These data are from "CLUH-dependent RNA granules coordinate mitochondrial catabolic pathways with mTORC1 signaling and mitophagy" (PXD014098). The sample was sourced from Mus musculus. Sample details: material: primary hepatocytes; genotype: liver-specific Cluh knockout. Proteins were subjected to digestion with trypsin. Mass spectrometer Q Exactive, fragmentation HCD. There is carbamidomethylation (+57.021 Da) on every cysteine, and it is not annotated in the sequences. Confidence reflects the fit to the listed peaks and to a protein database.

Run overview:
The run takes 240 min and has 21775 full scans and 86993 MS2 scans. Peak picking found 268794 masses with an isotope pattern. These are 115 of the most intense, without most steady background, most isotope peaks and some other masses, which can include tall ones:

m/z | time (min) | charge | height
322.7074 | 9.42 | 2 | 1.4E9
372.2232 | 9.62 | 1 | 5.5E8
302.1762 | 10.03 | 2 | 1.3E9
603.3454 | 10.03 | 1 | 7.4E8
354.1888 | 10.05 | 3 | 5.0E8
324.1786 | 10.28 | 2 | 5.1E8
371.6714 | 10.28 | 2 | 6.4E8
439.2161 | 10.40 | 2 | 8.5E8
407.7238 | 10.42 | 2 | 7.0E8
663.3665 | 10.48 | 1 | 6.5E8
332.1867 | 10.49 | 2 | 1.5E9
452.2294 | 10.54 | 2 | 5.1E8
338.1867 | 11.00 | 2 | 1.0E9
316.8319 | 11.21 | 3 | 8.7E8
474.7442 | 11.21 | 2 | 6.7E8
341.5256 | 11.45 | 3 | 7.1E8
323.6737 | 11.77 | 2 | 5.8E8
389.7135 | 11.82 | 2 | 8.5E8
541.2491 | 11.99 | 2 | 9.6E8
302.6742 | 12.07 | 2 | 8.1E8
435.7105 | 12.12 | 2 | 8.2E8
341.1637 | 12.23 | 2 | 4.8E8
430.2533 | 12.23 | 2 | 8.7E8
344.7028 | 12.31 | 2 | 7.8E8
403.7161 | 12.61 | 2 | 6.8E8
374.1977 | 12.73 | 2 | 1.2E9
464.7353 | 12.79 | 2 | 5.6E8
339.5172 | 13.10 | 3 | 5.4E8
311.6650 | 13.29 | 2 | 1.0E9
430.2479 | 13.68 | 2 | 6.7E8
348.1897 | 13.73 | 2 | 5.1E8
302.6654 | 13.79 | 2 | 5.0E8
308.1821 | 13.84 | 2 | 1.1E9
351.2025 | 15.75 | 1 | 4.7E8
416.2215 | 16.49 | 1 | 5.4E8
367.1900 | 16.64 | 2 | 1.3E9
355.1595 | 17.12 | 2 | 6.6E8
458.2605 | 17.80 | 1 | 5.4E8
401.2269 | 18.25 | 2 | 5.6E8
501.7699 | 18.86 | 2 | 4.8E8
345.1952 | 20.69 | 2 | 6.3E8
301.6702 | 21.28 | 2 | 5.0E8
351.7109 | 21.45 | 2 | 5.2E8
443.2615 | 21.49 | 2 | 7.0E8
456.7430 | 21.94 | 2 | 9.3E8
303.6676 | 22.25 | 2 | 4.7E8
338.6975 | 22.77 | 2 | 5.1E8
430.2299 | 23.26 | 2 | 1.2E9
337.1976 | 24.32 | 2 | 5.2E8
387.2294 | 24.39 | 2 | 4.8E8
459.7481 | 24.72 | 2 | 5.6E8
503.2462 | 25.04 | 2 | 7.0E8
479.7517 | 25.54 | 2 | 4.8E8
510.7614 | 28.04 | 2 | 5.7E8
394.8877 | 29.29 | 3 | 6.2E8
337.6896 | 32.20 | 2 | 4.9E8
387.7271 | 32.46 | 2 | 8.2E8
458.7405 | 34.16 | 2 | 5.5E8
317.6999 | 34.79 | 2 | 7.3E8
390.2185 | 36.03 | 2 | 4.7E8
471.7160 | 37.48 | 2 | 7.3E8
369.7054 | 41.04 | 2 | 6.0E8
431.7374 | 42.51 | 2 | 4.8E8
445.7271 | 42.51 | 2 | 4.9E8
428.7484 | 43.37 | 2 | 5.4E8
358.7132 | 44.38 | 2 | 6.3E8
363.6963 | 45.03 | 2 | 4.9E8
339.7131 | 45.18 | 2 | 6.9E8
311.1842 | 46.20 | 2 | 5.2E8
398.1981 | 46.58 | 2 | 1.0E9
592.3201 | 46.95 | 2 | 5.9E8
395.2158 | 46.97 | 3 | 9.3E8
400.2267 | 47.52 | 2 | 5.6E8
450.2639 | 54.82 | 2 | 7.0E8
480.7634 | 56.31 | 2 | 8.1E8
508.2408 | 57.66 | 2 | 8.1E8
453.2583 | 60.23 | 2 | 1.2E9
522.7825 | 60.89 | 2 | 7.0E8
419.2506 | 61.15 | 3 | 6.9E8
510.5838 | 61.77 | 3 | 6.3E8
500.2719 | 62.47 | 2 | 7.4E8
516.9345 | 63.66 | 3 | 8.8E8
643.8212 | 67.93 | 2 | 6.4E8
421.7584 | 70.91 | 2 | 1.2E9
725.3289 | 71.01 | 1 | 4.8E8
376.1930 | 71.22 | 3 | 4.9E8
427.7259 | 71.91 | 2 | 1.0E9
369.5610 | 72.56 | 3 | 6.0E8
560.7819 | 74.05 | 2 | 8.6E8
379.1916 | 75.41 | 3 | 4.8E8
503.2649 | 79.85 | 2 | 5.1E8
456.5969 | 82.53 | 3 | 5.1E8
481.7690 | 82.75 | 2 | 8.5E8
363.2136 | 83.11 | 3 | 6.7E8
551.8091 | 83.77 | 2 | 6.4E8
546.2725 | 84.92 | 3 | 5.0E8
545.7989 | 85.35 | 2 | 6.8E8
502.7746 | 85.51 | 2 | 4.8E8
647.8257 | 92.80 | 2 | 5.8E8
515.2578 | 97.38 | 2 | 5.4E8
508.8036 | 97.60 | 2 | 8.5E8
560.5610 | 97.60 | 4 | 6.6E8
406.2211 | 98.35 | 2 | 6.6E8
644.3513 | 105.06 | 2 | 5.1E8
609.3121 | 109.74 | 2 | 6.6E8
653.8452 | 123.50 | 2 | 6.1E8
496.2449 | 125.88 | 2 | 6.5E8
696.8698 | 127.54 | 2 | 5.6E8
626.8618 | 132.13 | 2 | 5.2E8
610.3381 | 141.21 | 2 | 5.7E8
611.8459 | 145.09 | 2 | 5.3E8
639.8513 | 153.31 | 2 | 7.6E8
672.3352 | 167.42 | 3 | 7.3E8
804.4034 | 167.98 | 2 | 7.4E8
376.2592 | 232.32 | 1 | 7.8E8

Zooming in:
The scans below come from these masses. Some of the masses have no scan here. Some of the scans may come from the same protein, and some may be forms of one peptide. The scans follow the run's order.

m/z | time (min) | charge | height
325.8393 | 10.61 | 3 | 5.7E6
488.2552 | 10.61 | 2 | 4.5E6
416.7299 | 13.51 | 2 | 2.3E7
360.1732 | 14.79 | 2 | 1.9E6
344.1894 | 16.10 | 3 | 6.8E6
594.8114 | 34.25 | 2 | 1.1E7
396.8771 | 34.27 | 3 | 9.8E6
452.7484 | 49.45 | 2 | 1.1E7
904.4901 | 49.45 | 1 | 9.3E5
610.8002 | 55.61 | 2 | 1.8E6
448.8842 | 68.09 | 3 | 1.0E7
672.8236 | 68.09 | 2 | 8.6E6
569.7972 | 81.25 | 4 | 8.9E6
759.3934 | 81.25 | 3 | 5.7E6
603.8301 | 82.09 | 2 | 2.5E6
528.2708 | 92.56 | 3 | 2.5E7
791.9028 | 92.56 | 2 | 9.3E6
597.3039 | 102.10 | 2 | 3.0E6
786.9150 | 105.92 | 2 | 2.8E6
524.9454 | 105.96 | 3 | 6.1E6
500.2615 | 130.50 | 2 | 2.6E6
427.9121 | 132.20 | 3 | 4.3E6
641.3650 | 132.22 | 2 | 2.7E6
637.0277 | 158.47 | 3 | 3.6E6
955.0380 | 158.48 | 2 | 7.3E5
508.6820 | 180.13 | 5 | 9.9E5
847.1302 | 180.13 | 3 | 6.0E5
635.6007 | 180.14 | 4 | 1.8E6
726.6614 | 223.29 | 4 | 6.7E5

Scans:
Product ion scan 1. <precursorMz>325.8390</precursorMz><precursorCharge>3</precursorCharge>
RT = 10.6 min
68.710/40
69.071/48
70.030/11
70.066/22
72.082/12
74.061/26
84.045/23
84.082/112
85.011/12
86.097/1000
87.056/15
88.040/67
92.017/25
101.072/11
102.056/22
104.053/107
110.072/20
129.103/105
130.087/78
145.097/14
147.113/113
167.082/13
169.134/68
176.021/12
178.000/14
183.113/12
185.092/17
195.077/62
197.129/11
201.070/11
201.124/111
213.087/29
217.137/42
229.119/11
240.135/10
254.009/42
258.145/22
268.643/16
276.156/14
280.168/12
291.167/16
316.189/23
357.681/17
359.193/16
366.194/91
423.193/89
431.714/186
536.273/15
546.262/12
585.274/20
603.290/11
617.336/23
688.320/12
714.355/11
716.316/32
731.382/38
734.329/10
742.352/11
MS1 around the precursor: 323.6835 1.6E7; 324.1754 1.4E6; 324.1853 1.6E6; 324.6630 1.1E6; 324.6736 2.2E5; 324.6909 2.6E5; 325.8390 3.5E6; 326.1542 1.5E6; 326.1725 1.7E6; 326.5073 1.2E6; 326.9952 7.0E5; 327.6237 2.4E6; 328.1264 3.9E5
Sequence: IMNNRAEK - 0.99
Labelled peaks: 74.06 -> y1(2+), 84.05 -> Imm-E-18, 84.08 -> Imm-K-17, 86.10 -> Imm-L/I, 87.06 -> Imm-N, 102.06 -> Imm-E, 104.05 -> Imm-M, 129.10 -> y1-18, 130.09 -> y1-17, 147.11 -> y1, 217.14 -> a2, 258.15 -> y2-18, 276.16 -> y2, 357.68 -> y6-17(2+), 366.19 -> y6(2+), 431.71 -> y7(2+), 617.34 -> y5, 714.36 -> y6-17, 731.38 -> y6

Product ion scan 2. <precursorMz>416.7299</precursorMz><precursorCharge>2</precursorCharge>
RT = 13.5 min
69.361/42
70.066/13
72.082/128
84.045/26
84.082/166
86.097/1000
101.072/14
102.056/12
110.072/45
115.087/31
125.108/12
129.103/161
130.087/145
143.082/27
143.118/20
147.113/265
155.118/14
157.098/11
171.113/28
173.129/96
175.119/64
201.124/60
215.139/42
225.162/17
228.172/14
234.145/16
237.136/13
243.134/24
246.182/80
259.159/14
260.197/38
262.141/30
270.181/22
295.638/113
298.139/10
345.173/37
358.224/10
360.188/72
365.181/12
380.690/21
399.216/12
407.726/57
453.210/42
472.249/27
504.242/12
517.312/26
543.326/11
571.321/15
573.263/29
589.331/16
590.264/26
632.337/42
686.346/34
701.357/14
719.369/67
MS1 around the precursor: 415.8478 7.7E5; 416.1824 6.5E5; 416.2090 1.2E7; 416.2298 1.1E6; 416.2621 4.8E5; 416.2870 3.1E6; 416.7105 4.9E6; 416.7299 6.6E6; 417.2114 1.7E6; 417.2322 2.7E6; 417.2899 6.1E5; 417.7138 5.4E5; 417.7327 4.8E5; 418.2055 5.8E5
Sequence: LSDRVDK - 0.99
Labelled peaks: 72.08 -> Imm-V, 84.08 -> Imm-K-17, 86.10 -> Imm-L/I, 129.10 -> y1-18, 130.09 -> y1-17, 147.11 -> y1, 173.13 -> a2, 201.12 -> b2, 259.16 -> y4(2+), 262.14 -> y2, 298.14 -> b3-18, 360.19 -> y6(2+), 407.73 -> p-18(2+), 472.25 -> b4, 517.31 -> y4, 543.33 -> a5, 571.32 -> b5, 632.34 -> y5, 686.35 -> b6, 701.36 -> y6-18, 719.37 -> y6

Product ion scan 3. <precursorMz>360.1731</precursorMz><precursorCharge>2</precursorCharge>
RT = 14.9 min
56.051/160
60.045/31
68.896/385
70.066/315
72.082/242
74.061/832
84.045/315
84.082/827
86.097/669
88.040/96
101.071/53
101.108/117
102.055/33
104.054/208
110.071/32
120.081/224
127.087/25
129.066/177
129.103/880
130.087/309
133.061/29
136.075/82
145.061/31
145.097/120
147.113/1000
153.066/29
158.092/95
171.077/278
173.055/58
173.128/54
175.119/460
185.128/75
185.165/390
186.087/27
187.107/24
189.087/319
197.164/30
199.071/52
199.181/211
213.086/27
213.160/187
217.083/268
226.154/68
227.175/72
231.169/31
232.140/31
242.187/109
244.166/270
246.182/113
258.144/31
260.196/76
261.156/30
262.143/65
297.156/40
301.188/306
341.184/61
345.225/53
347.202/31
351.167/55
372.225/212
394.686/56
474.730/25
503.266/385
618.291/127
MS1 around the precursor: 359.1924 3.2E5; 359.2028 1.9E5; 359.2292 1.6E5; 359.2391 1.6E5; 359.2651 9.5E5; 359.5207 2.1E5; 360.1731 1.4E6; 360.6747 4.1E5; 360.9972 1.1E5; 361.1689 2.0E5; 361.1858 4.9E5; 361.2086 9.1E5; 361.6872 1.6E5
Sequence: TDMAGPK - 0.99
Labelled peaks: 70.07 -> Imm-P, 74.06 -> a1, 84.08 -> Imm-K-17, 88.04 -> Imm-D, 101.11 -> Imm-K, 104.05 -> Imm-M, 129.10 -> y1-18, 130.09 -> y1-17, 147.11 -> y1, 189.09 -> a2, 199.07 -> b2-18, 217.08 -> b2, 226.15 -> y2-18, 244.17 -> y2, 301.19 -> y3, 351.17 -> p-18(2+), 372.23 -> y4, 503.27 -> y5, 618.29 -> y6

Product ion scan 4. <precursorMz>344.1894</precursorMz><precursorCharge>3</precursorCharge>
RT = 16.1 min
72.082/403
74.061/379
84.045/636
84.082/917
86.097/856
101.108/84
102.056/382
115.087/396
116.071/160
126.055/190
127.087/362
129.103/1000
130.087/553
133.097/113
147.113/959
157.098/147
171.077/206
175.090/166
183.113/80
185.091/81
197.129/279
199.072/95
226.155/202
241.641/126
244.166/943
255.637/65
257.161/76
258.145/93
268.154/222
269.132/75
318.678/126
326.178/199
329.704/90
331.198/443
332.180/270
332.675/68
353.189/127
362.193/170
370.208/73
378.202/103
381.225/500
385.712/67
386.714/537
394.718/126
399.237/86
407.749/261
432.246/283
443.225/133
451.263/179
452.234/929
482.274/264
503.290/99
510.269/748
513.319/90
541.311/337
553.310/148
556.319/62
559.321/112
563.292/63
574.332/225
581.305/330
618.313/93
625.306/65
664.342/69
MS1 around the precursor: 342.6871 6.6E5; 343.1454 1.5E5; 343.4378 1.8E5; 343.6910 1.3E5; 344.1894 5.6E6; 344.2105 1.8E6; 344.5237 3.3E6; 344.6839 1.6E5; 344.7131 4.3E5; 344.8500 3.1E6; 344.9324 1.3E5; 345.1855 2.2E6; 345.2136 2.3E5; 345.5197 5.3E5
Sequence: ELREATSPK - 0.99
Labelled peaks: 74.06 -> y1(2+), 84.05 -> Imm-E-18, 84.08 -> Imm-K-17, 86.10 -> Imm-L/I, 101.11 -> Imm-K, 102.06 -> a1, 129.10 -> y1-18, 130.09 -> y1-17, 147.11 -> y1, 157.10 -> y3-18(2+), 185.09 -> int(SP), 226.16 -> y2-18, 244.17 -> y2, 255.64 -> b4-18(2+), 331.20 -> y3, 381.23 -> b3-18, 385.71 -> y7-18(2+), 394.72 -> y7(2+), 399.24 -> b3, 432.25 -> y4, 451.26 -> y8(2+), 510.27 -> b4-18, 581.31 -> b5-18

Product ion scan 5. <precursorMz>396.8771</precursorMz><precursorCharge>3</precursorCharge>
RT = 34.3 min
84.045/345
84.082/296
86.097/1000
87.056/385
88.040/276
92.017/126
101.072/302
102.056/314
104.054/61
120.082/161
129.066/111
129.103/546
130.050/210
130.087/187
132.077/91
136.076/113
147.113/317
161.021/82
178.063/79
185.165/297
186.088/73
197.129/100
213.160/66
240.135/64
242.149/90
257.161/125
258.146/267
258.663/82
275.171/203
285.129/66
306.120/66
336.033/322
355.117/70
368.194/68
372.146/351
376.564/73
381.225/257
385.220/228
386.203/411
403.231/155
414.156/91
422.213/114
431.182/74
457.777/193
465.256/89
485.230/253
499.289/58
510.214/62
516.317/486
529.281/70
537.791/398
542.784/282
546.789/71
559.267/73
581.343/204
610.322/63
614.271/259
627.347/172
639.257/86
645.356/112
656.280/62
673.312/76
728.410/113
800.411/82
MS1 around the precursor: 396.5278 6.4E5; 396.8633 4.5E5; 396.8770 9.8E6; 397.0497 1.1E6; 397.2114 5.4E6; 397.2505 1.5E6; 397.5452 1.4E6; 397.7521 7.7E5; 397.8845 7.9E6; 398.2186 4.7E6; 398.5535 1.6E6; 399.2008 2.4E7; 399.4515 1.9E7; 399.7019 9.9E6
Sequence: NCRLELQQK - 0.99
Labelled peaks: 84.05 -> Imm-E-18, 84.08 -> Imm-K-17, 86.10 -> Imm-L/I, 87.06 -> a1, 101.07 -> Imm-Q, 102.06 -> Imm-E, 129.10 -> y1-18, 130.09 -> y1-17, 147.11 -> y1, 242.15 -> int(LQ), 257.16 -> y2-18, 258.15 -> y2-17, 258.66 -> y4(2+), 275.17 -> y2, 385.22 -> y3-18, 386.20 -> y3-17, 403.23 -> y3, 414.16 -> b3-17, 431.18 -> b3, 457.78 -> y7(2+), 499.29 -> y4-17, 516.32 -> y4, 529.28 -> y8-17(2+), 537.79 -> y8(2+), 559.27 -> int(CRLE), 627.35 -> y5-18, 645.36 -> y5, 656.28 -> b5-17, 673.31 -> b5

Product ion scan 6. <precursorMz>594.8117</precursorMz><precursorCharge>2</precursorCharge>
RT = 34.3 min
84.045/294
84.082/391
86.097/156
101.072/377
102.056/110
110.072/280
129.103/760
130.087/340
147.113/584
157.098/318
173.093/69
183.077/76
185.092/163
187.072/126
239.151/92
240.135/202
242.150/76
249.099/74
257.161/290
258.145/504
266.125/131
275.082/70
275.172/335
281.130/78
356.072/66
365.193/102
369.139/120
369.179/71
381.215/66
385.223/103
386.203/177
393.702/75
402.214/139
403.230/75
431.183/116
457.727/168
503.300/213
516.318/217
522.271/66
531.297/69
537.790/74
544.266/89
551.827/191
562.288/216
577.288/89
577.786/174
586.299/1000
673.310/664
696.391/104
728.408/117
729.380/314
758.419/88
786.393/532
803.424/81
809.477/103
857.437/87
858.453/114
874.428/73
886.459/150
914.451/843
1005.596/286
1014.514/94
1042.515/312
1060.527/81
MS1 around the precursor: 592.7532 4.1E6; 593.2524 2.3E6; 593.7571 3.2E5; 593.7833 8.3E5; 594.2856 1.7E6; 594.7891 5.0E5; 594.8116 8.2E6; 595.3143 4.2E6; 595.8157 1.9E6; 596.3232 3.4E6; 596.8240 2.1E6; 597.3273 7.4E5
The same neutral mass as scan 5, at another charge and at about the same time. The peaks in common include that scan's b3, b5, y1, y2, y3, y4 and y8(2+).
Sequence: NCRLELQQK - 0.99
Labelled peaks: 84.05 -> Imm-E-18, 84.08 -> Imm-K-17, 86.10 -> Imm-L/I, 101.07 -> Imm-Q, 102.06 -> Imm-E, 129.10 -> y1-18, 130.09 -> y1-17, 147.11 -> y1, 242.15 -> int(LQ), 257.16 -> y2-18, 258.15 -> y2-17, 275.08 -> b2, 275.17 -> y2, 385.22 -> y3-18, 386.20 -> y3-17, 393.70 -> b6(2+), 403.23 -> y3, 431.18 -> b3, 457.73 -> b7(2+), 516.32 -> y4, 537.79 -> y8(2+), 544.27 -> b4, 586.30 -> p-17(2+), 673.31 -> b5, 786.39 -> b6, 886.46 -> a7, 914.45 -> b7, 1014.51 -> a8, 1042.52 -> b8

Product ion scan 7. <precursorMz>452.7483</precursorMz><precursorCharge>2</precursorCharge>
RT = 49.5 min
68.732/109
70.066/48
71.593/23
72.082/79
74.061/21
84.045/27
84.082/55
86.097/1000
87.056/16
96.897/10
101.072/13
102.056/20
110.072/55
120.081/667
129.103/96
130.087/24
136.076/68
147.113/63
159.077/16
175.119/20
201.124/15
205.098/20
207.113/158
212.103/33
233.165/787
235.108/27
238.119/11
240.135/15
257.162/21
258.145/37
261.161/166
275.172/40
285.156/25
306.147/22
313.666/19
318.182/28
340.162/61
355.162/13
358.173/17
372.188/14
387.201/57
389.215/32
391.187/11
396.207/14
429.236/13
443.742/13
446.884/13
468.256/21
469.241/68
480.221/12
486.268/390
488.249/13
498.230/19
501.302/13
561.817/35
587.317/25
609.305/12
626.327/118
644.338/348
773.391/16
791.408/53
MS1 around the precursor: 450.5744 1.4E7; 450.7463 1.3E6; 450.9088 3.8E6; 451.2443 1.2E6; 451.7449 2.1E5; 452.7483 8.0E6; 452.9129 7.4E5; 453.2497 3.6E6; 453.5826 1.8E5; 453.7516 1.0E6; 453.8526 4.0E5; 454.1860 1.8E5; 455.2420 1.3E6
Sequence: LFGTPNQK - 0.99
Labelled peaks: 70.07 -> Imm-P, 74.06 -> Imm-T, 84.05 -> Imm-Q-17, 84.08 -> Imm-K-17, 86.10 -> Imm-L/I, 87.06 -> Imm-N, 101.07 -> Imm-Q, 120.08 -> Imm-F, 129.10 -> y1-18, 130.09 -> y1-17, 147.11 -> y1, 159.08 -> int(GT), 205.10 -> int(FG), 212.10 -> int(PN), 233.17 -> a2, 257.16 -> y2-18, 258.15 -> y2-17, 261.16 -> b2, 275.17 -> y2, 285.16 -> y5-18(2+), 306.15 -> int(FGT), 313.67 -> y6-18(2+), 318.18 -> b3, 340.16 -> int(PNQ), 372.19 -> y3-17, 387.20 -> y7-18(2+), 389.22 -> y3, 396.21 -> y7(2+), 443.74 -> p-18(2+), 468.26 -> y4-18, 469.24 -> y4-17, 486.27 -> y4, 587.32 -> y5, 626.33 -> y6-18, 644.34 -> y6, 773.39 -> y7-18, 791.41 -> y7

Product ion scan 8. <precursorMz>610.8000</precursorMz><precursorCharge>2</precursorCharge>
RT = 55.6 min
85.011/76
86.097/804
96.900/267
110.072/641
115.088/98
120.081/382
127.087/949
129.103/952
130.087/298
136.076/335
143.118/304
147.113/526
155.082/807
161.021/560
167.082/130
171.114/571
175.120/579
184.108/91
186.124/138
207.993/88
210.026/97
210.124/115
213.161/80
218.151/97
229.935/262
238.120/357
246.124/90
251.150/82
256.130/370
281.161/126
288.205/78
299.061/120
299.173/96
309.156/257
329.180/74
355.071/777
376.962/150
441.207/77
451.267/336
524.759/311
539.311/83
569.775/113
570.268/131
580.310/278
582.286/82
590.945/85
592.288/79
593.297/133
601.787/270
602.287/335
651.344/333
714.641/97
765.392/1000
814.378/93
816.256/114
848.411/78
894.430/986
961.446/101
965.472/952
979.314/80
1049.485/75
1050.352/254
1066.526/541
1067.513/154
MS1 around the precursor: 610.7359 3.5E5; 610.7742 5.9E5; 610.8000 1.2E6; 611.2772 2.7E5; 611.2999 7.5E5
Sequence: GPTAENAEYLR - 0.99
Labelled peaks: 86.10 -> Imm-L/I, 127.09 -> a2, 136.08 -> Imm-Y, 155.08 -> b2, 175.12 -> y1, 238.12 -> b3-18, 256.13 -> b3, 288.21 -> y2, 309.16 -> b4-18, 451.27 -> y3, 524.76 -> y9-18(2+), 580.31 -> y4, 582.29 -> y10(2+), 602.29 -> p-17(2+), 651.34 -> y5, 765.39 -> y6, 894.43 -> y7, 965.47 -> y8, 1049.49 -> y9-17, 1066.53 -> y9

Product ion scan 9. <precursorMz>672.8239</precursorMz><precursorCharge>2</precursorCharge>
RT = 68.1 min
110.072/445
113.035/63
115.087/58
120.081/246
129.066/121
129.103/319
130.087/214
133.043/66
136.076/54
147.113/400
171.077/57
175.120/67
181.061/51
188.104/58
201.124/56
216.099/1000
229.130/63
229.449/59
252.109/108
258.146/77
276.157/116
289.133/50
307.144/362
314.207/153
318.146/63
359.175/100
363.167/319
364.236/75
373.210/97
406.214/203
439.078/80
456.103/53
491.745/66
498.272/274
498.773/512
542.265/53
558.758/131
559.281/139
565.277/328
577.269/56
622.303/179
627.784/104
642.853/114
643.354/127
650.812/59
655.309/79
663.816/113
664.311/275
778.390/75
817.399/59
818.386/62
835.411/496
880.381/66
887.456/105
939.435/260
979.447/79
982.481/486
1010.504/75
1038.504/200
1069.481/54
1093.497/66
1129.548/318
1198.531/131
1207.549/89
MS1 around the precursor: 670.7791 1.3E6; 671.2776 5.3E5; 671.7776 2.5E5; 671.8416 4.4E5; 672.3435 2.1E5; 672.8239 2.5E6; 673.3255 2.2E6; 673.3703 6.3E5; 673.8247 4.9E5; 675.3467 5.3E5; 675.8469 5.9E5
Sequence: TNFFGTRDVCK - 0.99
Labelled peaks: 120.08 -> Imm-F, 129.10 -> y1-18, 130.09 -> y1-17, 133.04 -> Imm-C(cam), 147.11 -> y1, 188.10 -> a2, 216.10 -> b2, 289.13 -> y2-18, 307.14 -> y2, 363.17 -> b3, 406.21 -> y3, 491.75 -> y8(2+), 565.28 -> y9(2+), 622.30 -> y10(2+), 663.82 -> p-18(2+), 664.31 -> p-17(2+), 778.39 -> y6, 817.40 -> y7-18, 818.39 -> y7-17, 835.41 -> y7, 939.44 -> b8, 982.48 -> y8, 1010.50 -> a9, 1038.50 -> b9, 1129.55 -> y9, 1198.53 -> b10

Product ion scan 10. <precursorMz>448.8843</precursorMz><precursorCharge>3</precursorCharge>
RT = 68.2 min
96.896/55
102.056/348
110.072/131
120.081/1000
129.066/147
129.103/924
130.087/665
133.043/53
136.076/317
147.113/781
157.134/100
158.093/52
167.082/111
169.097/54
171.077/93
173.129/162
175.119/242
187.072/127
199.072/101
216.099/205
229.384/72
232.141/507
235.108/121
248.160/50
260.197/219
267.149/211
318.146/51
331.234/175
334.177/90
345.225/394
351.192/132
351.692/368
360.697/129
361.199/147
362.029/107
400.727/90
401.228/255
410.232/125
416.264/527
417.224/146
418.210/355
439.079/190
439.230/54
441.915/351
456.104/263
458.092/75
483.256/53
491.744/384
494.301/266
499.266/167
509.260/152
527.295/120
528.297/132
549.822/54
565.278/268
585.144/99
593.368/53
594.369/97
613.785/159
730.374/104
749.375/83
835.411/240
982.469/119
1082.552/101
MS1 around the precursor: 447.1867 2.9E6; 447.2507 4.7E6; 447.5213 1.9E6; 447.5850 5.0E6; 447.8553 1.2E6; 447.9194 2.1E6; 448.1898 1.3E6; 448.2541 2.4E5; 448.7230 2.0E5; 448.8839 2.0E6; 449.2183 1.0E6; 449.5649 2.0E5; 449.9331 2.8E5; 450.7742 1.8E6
Same neutral mass as scan 9, in a different charge state and at about the same time. Recurring here: scan 9's b2, y1, y7, y8(2+) and y9(2+).
Sequence: TNFFGTRDVCK - 0.90
Labelled peaks: 120.08 -> Imm-F, 129.10 -> y1-18, 130.09 -> y1-17, 133.04 -> Imm-C(cam), 147.11 -> y1, 199.07 -> b2-17, 216.10 -> b2, 418.21 -> y7(2+), 491.74 -> y8(2+), 565.28 -> y9(2+), 613.79 -> y10-17(2+), 835.41 -> y7

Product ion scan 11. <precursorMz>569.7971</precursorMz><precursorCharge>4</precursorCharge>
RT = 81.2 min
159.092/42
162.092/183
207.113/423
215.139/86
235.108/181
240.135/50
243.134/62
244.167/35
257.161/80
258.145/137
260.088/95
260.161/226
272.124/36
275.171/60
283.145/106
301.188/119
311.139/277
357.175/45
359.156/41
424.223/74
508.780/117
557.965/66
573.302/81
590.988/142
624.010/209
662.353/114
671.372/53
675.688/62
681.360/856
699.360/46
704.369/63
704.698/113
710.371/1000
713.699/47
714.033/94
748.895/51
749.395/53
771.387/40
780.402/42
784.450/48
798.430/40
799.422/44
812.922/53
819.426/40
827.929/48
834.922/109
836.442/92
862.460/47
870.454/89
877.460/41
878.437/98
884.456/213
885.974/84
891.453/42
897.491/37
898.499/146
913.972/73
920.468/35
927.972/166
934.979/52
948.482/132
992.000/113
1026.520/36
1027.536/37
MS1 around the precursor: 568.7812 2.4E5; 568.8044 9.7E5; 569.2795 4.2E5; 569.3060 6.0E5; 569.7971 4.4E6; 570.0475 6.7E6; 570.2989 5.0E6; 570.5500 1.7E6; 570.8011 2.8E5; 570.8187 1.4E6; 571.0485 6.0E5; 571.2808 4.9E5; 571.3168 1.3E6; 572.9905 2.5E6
Sequence: FSGDVVLAARDEERGQTAVQK - 0.90
Labelled peaks: 207.11 -> a2, 235.11 -> b2, 257.16 -> y2-18, 258.15 -> y2-17, 260.09 -> int(SGD), 272.12 -> int(GDV), 275.17 -> y2, 359.16 -> int(SGDV), 508.78 -> b10(2+), 557.97 -> y15(3+), 573.30 -> y10(2+), 590.99 -> y16(3+), 624.01 -> y17(3+), 662.35 -> y18(3+), 681.36 -> y19(3+), 710.37 -> y20(3+), 771.39 -> y14-17(2+), 827.93 -> y15-17(2+), 836.44 -> y15(2+), 877.46 -> y16-17(2+), 885.97 -> y16(2+)

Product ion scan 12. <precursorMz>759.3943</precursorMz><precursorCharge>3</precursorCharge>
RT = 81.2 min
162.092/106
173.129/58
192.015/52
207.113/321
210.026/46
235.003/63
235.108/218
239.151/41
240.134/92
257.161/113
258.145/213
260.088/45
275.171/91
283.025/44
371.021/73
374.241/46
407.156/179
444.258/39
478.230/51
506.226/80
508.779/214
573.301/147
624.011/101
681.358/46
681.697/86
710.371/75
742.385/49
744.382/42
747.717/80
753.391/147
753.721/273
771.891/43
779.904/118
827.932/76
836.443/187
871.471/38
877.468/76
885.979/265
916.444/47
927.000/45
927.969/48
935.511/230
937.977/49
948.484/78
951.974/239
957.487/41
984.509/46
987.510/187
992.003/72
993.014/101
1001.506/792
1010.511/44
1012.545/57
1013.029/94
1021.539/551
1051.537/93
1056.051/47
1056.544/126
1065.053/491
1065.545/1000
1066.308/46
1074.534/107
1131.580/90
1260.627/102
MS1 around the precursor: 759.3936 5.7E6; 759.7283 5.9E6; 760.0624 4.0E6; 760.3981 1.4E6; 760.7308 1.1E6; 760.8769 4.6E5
The same neutral mass as scan 11, in a different charge state and at about the same time. The peaks in common include that scan's b2, b10(2+), y2, y10(2+), y15(2+), y16(2+), y19(3+) and y20(3+).
Sequence: FSGDVVLAARDEERGQTAVQK - 0.99
Labelled peaks: 207.11 -> a2, 235.11 -> b2, 257.16 -> y2-18, 258.15 -> y2-17, 260.09 -> int(SGD), 275.17 -> y2, 374.24 -> y3, 407.16 -> b4, 444.26 -> y8(2+), 478.23 -> a5, 506.23 -> b5, 508.78 -> b10(2+), 573.30 -> y10(2+), 681.36 -> y19(3+), 681.70 -> y19(3+)+i, 710.37 -> y20(3+), 744.38 -> y13(2+), 753.39 -> p-18(3+), 753.72 -> p-17(3+), 779.90 -> y14(2+), 827.93 -> y15-17(2+), 836.44 -> y15(2+), 877.47 -> y16-17(2+), 885.98 -> y16(2+), 916.44 -> b17(2+), 927.00 -> y17-17(2+), 935.51 -> y17(2+), 951.97 -> b18(2+), 984.51 -> y18-17(2+), 1001.51 -> b19(2+), 1013.03 -> y19-17(2+), 1021.54 -> y19(2+), 1056.05 -> y20-18(2+), 1065.05 -> y20(2+), 1065.55 -> b20(2+), 1131.58 -> b11, 1260.63 -> b12

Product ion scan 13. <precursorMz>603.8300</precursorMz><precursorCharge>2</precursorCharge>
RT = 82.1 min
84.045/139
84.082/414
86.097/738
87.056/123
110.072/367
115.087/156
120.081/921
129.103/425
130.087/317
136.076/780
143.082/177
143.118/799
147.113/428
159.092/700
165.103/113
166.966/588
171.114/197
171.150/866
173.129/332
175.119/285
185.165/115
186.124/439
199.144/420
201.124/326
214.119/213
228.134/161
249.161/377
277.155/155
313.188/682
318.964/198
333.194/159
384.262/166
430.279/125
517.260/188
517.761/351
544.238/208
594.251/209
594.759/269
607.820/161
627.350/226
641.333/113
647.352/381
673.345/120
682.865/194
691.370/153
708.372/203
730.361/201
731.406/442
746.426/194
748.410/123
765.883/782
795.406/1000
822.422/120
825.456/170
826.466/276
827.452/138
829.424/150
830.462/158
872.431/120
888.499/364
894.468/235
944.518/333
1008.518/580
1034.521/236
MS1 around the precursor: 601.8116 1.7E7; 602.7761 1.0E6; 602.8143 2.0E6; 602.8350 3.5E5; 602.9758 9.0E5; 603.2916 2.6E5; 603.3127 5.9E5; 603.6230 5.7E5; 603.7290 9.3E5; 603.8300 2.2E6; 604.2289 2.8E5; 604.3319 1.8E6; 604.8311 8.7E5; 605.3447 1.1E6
Sequence: VVNVSSM[Oxidation]VSLR - 0.99
Labelled peaks: 86.10 -> Imm-L/I, 87.06 -> Imm-N, 171.15 -> a2, 175.12 -> y1, 199.14 -> b2, 313.19 -> b3, 708.37 -> y6, 731.41 -> y7-64, 795.41 -> y7, 894.47 -> y8, 944.52 -> y9-64, 1008.52 -> y9

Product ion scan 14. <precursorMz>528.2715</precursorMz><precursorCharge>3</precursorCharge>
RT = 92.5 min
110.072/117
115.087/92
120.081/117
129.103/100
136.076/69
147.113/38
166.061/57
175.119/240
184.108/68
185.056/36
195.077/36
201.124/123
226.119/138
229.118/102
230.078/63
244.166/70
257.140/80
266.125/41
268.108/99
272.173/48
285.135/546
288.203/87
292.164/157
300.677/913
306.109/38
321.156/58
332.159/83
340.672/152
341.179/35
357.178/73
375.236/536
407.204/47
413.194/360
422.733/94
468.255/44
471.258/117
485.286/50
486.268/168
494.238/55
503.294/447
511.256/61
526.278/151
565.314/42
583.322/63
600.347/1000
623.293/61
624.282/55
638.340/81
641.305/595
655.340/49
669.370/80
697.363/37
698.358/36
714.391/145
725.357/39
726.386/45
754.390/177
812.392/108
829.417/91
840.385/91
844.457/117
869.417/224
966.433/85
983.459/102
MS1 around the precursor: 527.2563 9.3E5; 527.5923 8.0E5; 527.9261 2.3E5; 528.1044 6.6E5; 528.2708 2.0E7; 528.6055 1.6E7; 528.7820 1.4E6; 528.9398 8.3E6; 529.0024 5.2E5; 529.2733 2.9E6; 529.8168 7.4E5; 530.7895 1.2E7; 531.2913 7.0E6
Sequence: FHQLDIDNPQSIR - 0.99
Labelled peaks: 110.07 -> Imm-H, 120.08 -> Imm-F, 175.12 -> y1, 201.12 -> int(SI), 226.12 -> int(PQ), 229.12 -> int(LD), 230.08 -> int(DN), 257.14 -> a2, 266.13 -> int(HQ), 285.14 -> b2, 288.20 -> y2, 292.16 -> y5-17(2+), 300.68 -> y5(2+), 321.16 -> b5(2+), 357.18 -> int(QLD), 375.24 -> y3, 413.19 -> b3, 485.29 -> y4-18, 486.27 -> y4-17, 494.24 -> int(HQLD), 503.29 -> y4, 526.28 -> b4, 583.32 -> y5-17, 600.35 -> y5, 623.29 -> b5-18, 624.28 -> b5-17, 641.31 -> b5, 697.36 -> y6-17, 714.39 -> y6, 754.39 -> b6, 812.39 -> y7-17, 829.42 -> y7, 869.42 -> b7, 966.43 -> b8-17, 983.46 -> b8

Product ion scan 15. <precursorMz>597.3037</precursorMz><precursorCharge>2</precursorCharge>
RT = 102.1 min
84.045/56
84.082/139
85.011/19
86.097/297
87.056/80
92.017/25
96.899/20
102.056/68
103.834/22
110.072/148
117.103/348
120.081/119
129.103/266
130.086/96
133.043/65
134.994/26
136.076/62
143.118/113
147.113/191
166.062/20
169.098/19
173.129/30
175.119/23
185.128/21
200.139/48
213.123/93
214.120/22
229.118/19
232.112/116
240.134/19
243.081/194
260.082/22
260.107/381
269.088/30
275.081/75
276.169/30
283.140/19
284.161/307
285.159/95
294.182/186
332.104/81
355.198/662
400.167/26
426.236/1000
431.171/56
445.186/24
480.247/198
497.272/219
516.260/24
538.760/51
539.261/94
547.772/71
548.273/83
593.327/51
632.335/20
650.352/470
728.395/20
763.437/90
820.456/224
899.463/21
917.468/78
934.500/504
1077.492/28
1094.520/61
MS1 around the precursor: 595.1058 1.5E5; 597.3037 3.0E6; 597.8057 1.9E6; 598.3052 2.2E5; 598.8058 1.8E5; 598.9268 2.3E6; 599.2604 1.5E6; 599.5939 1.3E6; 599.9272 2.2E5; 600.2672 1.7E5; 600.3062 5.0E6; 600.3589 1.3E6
Sequence: VCNGIGIGEFK - 0.99
Labelled peaks: 84.05 -> Imm-E-18, 84.08 -> Imm-K-17, 86.10 -> Imm-L/I, 87.06 -> Imm-N, 102.06 -> Imm-E, 120.08 -> Imm-F, 129.10 -> y1-18, 130.09 -> y1-17, 133.04 -> Imm-C(cam), 147.11 -> y1, 232.11 -> a2, 260.11 -> b2, 275.08 -> int(CN), 276.17 -> y2-18, 294.18 -> y2, 332.10 -> int(CNG), 431.17 -> b4, 445.19 -> int(CNGI), 480.25 -> y4, 538.76 -> y10-18(2+), 539.26 -> y10-17(2+), 547.77 -> y10(2+), 548.27 -> y10(2+)+i, 593.33 -> y5, 650.35 -> y6, 763.44 -> y7, 820.46 -> y8, 917.47 -> y9-17, 934.50 -> y9

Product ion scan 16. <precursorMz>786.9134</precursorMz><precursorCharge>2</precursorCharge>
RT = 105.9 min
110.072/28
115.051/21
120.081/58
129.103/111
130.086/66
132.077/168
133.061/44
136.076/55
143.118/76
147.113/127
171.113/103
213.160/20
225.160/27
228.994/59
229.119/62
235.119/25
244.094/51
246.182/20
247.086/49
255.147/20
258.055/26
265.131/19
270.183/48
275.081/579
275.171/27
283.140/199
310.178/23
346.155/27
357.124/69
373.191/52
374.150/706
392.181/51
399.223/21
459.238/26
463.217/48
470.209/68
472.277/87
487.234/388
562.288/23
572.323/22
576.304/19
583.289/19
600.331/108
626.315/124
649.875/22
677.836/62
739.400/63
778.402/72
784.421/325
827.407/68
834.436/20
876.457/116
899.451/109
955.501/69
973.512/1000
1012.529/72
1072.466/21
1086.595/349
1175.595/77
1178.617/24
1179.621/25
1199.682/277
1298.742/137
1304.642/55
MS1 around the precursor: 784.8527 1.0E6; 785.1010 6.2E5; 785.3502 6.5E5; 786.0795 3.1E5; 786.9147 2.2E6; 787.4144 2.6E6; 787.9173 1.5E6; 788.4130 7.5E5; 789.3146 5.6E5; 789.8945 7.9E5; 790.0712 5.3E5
Sequence: NCVILPHIGSATYK - 0.99
Labelled peaks: 110.07 -> Imm-H, 129.10 -> y1-18, 130.09 -> y1-17, 136.08 -> Imm-Y, 143.12 -> int(IG-28), 147.11 -> y1, 171.11 -> int(IG), 213.16 -> int(VI), 235.12 -> int(PH), 247.09 -> a2, 258.06 -> b2-17, 275.08 -> b2, 310.18 -> y2, 346.16 -> a3, 357.12 -> b3-17, 373.19 -> int(CVI), 374.15 -> b3, 459.24 -> a4, 470.21 -> b4-17, 487.23 -> b4, 583.29 -> b5-17, 626.32 -> y6, 649.88 -> y12(2+), 739.40 -> y7, 778.40 -> p-17(2+), 834.44 -> b7, 876.46 -> y8, 955.50 -> y9-18, 973.51 -> y9, 1086.60 -> y10, 1199.68 -> y11, 1298.74 -> y12

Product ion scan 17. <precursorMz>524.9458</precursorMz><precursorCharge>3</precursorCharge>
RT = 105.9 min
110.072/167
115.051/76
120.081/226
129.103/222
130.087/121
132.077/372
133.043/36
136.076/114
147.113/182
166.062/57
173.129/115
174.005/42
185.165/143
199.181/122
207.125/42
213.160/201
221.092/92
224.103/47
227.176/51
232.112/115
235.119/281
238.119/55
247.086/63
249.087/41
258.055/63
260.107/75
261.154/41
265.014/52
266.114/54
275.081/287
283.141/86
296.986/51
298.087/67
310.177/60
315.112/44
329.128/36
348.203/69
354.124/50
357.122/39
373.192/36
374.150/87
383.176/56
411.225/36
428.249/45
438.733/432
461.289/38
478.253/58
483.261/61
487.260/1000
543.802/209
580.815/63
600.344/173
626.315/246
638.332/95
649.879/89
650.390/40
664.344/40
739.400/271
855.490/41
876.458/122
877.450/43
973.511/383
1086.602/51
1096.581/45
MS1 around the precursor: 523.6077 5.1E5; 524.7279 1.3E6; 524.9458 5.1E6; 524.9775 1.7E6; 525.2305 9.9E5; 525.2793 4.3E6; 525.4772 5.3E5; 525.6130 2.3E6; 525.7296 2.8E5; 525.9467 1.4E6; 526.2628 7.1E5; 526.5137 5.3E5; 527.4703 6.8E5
Same neutral mass as scan 16, in a different charge state and at about the same time. The peaks in common include that scan's y1, y2, y6, y7, y8, y9, y10 and y12(2+).
Sequence: NCVILPHIGSATYK - 0.99
Labelled peaks: 110.07 -> Imm-H, 129.10 -> y1-18, 130.09 -> y1-17, 133.04 -> Imm-C(cam), 136.08 -> Imm-Y, 147.11 -> y1, 185.17 -> int(VI-28), 199.18 -> int(IL-28), 207.13 -> int(PH-28), 213.16 -> int(VI), 227.18 -> int(IL), 232.11 -> int(CV-28), 235.12 -> int(PH), 247.09 -> a2, 258.06 -> b2-17, 260.11 -> int(CV), 275.08 -> b2, 310.18 -> y2, 348.20 -> int(LPH), 357.12 -> b3-17, 373.19 -> int(CVI), 374.15 -> b3, 411.23 -> y3, 438.73 -> y8(2+), 461.29 -> int(ILPH), 478.25 -> y9-18(2+), 487.26 -> y9(2+), 543.80 -> y10(2+), 600.34 -> y11(2+), 626.32 -> y6, 649.88 -> y12(2+), 739.40 -> y7, 876.46 -> y8, 973.51 -> y9, 1086.60 -> y10

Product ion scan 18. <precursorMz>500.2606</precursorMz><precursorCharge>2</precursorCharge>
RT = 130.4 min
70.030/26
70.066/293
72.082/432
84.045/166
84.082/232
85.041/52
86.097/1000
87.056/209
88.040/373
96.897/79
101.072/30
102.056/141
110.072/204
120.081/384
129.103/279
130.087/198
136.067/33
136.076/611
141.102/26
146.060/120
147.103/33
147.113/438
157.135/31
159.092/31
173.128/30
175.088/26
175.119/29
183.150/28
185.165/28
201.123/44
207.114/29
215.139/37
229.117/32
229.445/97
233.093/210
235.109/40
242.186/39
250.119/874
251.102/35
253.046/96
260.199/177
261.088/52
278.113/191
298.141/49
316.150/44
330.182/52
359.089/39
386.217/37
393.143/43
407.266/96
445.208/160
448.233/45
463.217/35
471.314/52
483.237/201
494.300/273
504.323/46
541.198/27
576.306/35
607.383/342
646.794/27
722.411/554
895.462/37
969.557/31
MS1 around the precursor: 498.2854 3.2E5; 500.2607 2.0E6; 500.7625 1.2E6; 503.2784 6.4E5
Sequence: NYDLSFLK - 0.99
Labelled peaks: 84.08 -> Imm-K-17, 86.10 -> Imm-L/I, 87.06 -> a1, 88.04 -> Imm-D, 120.08 -> Imm-F, 129.10 -> y1-18, 130.09 -> y1-17, 136.08 -> Imm-Y, 147.11 -> y1, 173.13 -> int(LS-28), 201.12 -> int(LS), 207.11 -> int(SF-28), 229.12 -> int(DL), 235.11 -> int(SF), 242.19 -> y2-18, 250.12 -> a2, 260.20 -> y2, 261.09 -> b2-17, 278.11 -> b2, 298.14 -> int(DLS-18), 316.15 -> int(DLS), 393.14 -> b3, 407.27 -> y3, 463.22 -> int(DLSF), 494.30 -> y4, 607.38 -> y5, 722.41 -> y6

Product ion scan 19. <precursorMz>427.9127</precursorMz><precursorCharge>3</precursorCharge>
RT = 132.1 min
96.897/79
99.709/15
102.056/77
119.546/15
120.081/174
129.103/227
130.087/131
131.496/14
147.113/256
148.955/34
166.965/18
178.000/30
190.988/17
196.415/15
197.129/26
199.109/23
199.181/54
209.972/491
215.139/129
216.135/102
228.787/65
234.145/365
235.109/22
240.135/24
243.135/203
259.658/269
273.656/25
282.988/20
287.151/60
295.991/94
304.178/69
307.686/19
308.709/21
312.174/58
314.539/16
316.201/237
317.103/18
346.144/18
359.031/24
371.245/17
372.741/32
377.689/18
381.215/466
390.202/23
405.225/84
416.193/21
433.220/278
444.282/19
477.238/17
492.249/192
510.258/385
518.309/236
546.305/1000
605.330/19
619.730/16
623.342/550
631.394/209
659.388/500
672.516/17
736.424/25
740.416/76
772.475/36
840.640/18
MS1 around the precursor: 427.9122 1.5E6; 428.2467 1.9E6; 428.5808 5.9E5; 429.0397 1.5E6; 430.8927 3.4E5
Sequence: FRELILEFSK - 0.99
Labelled peaks: 102.06 -> Imm-E, 120.08 -> Imm-F, 129.10 -> y1-18, 130.09 -> y1-17, 147.11 -> y1, 215.14 -> int(EL-28), 216.14 -> y2-18, 234.15 -> y2, 235.11 -> int(FS), 243.14 -> int(EL), 273.66 -> b4(2+), 287.15 -> b2-17, 304.18 -> b2, 312.17 -> y5(2+), 381.22 -> y3, 390.20 -> int(LEF), 405.23 -> a3, 416.19 -> b3-17, 433.22 -> b3, 477.24 -> int(LEFS), 492.25 -> y4-18, 510.26 -> y4, 518.31 -> a4, 546.31 -> b4, 605.33 -> y5-18, 623.34 -> y5, 631.39 -> a5, 659.39 -> b5, 736.42 -> y6, 772.48 -> b6

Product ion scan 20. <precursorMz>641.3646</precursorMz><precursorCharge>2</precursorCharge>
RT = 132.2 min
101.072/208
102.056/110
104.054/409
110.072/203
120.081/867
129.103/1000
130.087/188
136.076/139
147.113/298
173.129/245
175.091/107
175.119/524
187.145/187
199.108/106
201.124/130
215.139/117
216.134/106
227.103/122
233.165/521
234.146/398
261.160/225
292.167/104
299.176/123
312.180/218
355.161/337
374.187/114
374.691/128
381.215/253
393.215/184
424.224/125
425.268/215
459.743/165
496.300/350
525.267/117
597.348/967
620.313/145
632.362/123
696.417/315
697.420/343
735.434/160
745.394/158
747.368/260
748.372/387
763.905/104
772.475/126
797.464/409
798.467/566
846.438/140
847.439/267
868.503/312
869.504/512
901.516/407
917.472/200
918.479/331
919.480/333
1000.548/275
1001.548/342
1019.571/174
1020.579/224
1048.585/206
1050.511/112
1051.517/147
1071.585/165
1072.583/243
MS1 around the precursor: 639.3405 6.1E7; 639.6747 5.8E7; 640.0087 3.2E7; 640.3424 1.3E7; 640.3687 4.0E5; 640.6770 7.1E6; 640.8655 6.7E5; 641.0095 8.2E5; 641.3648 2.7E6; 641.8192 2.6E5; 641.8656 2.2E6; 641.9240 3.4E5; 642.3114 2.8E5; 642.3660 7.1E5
Same neutral mass as scan 19, in a different charge state and at about the same time. The peaks in common include that scan's b6, y1, y2 and y3.
Sequence: FRELILEFSK - 0.99
Labelled peaks: 102.06 -> Imm-E, 120.08 -> Imm-F, 129.10 -> y1-18, 130.09 -> y1-17, 147.11 -> y1, 216.13 -> y2-18, 234.15 -> y2, 381.22 -> y3, 632.36 -> p-18(2+), 772.48 -> b6, 901.52 -> b7, 1048.59 -> b8

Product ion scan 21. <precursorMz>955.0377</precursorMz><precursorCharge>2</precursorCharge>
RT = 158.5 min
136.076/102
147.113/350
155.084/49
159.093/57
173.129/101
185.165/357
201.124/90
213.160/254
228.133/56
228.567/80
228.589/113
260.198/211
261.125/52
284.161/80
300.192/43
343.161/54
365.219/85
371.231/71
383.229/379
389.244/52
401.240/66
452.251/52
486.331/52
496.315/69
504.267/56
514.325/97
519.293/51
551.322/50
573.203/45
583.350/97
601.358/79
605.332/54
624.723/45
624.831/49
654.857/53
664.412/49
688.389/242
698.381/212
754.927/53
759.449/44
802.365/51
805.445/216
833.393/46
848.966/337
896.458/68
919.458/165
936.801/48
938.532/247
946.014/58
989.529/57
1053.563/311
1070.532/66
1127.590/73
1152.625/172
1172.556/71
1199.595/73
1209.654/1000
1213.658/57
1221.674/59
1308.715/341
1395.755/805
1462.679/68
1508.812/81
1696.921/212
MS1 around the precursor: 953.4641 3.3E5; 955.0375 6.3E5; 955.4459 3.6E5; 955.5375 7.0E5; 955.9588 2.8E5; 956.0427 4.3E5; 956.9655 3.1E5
Sequence: VISTLSVGVDHLALDEIK - 0.99
Labelled peaks: 147.11 -> y1, 173.13 -> int(IS-28), 185.17 -> a2, 201.12 -> int(IS), 213.16 -> b2, 260.20 -> y2, 300.19 -> b3, 371.23 -> y3-18, 383.23 -> b4-18, 389.24 -> y3, 401.24 -> b4, 486.33 -> a5, 496.32 -> b5-18, 504.27 -> y4, 514.33 -> b5, 583.35 -> b6-18, 601.36 -> b6, 605.33 -> y11(2+), 654.86 -> y12(2+), 688.39 -> y6, 698.38 -> y13(2+), 754.93 -> y14(2+), 805.45 -> y15(2+), 848.97 -> y16(2+), 938.53 -> y8, 1053.56 -> y9, 1152.63 -> y10, 1209.65 -> y11, 1221.67 -> b12, 1308.72 -> y12, 1395.76 -> y13, 1696.92 -> y16

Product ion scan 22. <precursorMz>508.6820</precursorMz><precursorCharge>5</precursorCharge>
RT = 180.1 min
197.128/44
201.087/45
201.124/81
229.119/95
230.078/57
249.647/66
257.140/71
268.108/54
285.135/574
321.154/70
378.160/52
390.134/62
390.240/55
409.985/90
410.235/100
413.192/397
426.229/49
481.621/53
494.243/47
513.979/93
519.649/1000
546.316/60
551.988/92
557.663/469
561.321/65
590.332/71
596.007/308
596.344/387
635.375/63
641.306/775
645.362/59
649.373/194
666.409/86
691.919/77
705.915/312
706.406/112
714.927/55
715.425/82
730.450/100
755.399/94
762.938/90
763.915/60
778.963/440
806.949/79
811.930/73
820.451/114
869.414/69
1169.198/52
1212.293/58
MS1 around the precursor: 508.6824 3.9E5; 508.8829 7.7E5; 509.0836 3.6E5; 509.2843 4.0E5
Relative to scan 14, the neutral mass is about 956.58 Da heavier. The peaks in common include scan 14's b2, b3, b5, b5(2+) and b7. Moved by the same mass, divided by the ion's charge: that scan's y5(2+) to 778.96 (y13(2+) here).
Sequence: FHQLDIDNPQSIRALRDFLLK - 0.90
Labelled peaks: 201.12 -> int(SI), 229.12 -> int(LD), 230.08 -> int(DN), 257.14 -> a2, 285.14 -> b2, 321.15 -> b5(2+), 413.19 -> b3, 519.65 -> y13(3+), 557.66 -> y14(3+), 596.01 -> y15(3+), 596.34 -> y15(3+)+i, 635.38 -> y5, 641.31 -> b5, 666.41 -> y11(2+), 730.45 -> y12(2+), 778.96 -> y13(2+), 869.41 -> b7

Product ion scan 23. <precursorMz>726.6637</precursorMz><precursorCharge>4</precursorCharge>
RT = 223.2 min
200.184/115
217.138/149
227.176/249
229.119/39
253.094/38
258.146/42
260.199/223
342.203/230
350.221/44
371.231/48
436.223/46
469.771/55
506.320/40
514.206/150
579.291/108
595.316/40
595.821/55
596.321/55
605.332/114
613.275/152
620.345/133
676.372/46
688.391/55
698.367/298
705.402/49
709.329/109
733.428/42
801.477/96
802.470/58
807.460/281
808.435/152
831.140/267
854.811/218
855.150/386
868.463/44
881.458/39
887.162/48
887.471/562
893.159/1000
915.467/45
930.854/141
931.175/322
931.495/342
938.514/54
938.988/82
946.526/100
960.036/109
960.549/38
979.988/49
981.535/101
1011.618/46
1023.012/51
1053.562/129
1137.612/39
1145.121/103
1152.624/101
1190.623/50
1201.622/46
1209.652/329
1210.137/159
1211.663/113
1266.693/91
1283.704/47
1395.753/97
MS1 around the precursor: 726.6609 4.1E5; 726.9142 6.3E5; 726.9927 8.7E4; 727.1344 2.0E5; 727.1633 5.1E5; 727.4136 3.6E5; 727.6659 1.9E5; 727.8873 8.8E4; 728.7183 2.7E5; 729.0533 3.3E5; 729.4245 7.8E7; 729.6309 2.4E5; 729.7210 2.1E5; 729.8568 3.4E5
Relative to scan 21, this peptide measures about 994.56 Da heavier. Recurring here: scan 21's y2, y6, y9, y10, y11, y11(2+) and y13.
Sequence: LLDAAGANLRVISTLSVGVDHLALDEIK - 0.90
Labelled peaks: 227.18 -> b2, 229.12 -> int(LD), 253.09 -> int(DH), 260.20 -> y2, 342.20 -> b3, 371.23 -> y3-18, 469.77 -> y8(2+), 596.32 -> y11-18(2+), 605.33 -> y11(2+), 688.39 -> y6, 801.48 -> y7, 807.46 -> y23(3+), 831.14 -> y24(3+), 854.81 -> y25(3+), 855.15 -> y25(3+)+i, 893.16 -> y26(3+), 930.85 -> y27(3+), 946.53 -> y18-17(2+), 1053.56 -> y9, 1152.62 -> y10, 1209.65 -> y11, 1395.75 -> y13

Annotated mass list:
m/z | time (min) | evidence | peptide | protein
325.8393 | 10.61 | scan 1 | IMNNRAEK | Egfr
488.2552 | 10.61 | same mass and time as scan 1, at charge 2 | IMNNRAEK | Egfr
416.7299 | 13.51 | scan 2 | LSDRVDK | Grhpr
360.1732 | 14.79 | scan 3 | TDMAGPK | Cbr1
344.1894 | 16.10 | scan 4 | ELREATSPK | Egfr
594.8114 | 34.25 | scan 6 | NCRLELQQK | Cbr1
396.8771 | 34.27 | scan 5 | NCRLELQQK | Cbr1
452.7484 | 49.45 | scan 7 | LFGTPNQK | Egfr
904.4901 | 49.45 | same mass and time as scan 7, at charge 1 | LFGTPNQK | Egfr
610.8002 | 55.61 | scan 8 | GPTAENAEYLR | Egfr
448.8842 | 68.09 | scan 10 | TNFFGTRDVCK | Cbr1
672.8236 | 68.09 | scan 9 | TNFFGTRDVCK | Cbr1
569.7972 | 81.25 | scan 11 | FSGDVVLAARDEERGQTAVQK | Cbr1
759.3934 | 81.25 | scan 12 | FSGDVVLAARDEERGQTAVQK | Cbr1
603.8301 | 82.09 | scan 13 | VVNVSSM[Oxidation]VSLR | Cbr1
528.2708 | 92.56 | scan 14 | FHQLDIDNPQSIR | Cbr1
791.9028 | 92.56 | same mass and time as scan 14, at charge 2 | FHQLDIDNPQSIR | Cbr1
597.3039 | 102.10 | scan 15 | VCNGIGIGEFK | Egfr
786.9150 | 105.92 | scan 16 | NCVILPHIGSATYK | Grhpr
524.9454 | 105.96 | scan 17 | NCVILPHIGSATYK | Grhpr
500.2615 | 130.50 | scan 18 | NYDLSFLK | Egfr
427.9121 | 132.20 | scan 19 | FRELILEFSK | Egfr
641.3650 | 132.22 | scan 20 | FRELILEFSK | Egfr
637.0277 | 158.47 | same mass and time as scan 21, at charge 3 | VISTLSVGVDHLALDEIK | Grhpr
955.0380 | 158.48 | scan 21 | VISTLSVGVDHLALDEIK | Grhpr
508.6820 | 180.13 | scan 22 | FHQLDIDNPQSIRALRDFLLK | Cbr1
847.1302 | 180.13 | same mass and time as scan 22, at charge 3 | FHQLDIDNPQSIRALRDFLLK | Cbr1
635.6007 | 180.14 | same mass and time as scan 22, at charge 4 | FHQLDIDNPQSIRALRDFLLK | Cbr1
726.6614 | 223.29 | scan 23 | LLDAAGANLRVISTLSVGVDHLALDEIK | Grhpr

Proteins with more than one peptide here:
- Scans 1, 4, 7, 8, 15, 18, 19 and 20: 7 peptides of Epidermal growth factor receptor (Egfr, Q01279). These scans cover residues 73-80, 336-346, 480-487, 490-497, 748-756, 963-972 and 1189-1199 of its 1210 residues.
- Scans 2, 16, 17, 21 and 23: 4 peptides of Glyoxylate reductase/hydroxypyruvate reductase (Grhpr, Q91Z53). These scans cover residues 59-65, 67-94 and 287-300 of its 328 residues.
- Scans 3, 5, 6, 9, 10, 11, 12, 13, 14 and 22: 7 peptides of Carbonyl reductase [NADPH] 1 (Cbr1, P48758). These scans cover residues 29-49, 59-79, 113-123, 135-145, 149-157 and 233-239 of its 277 residues.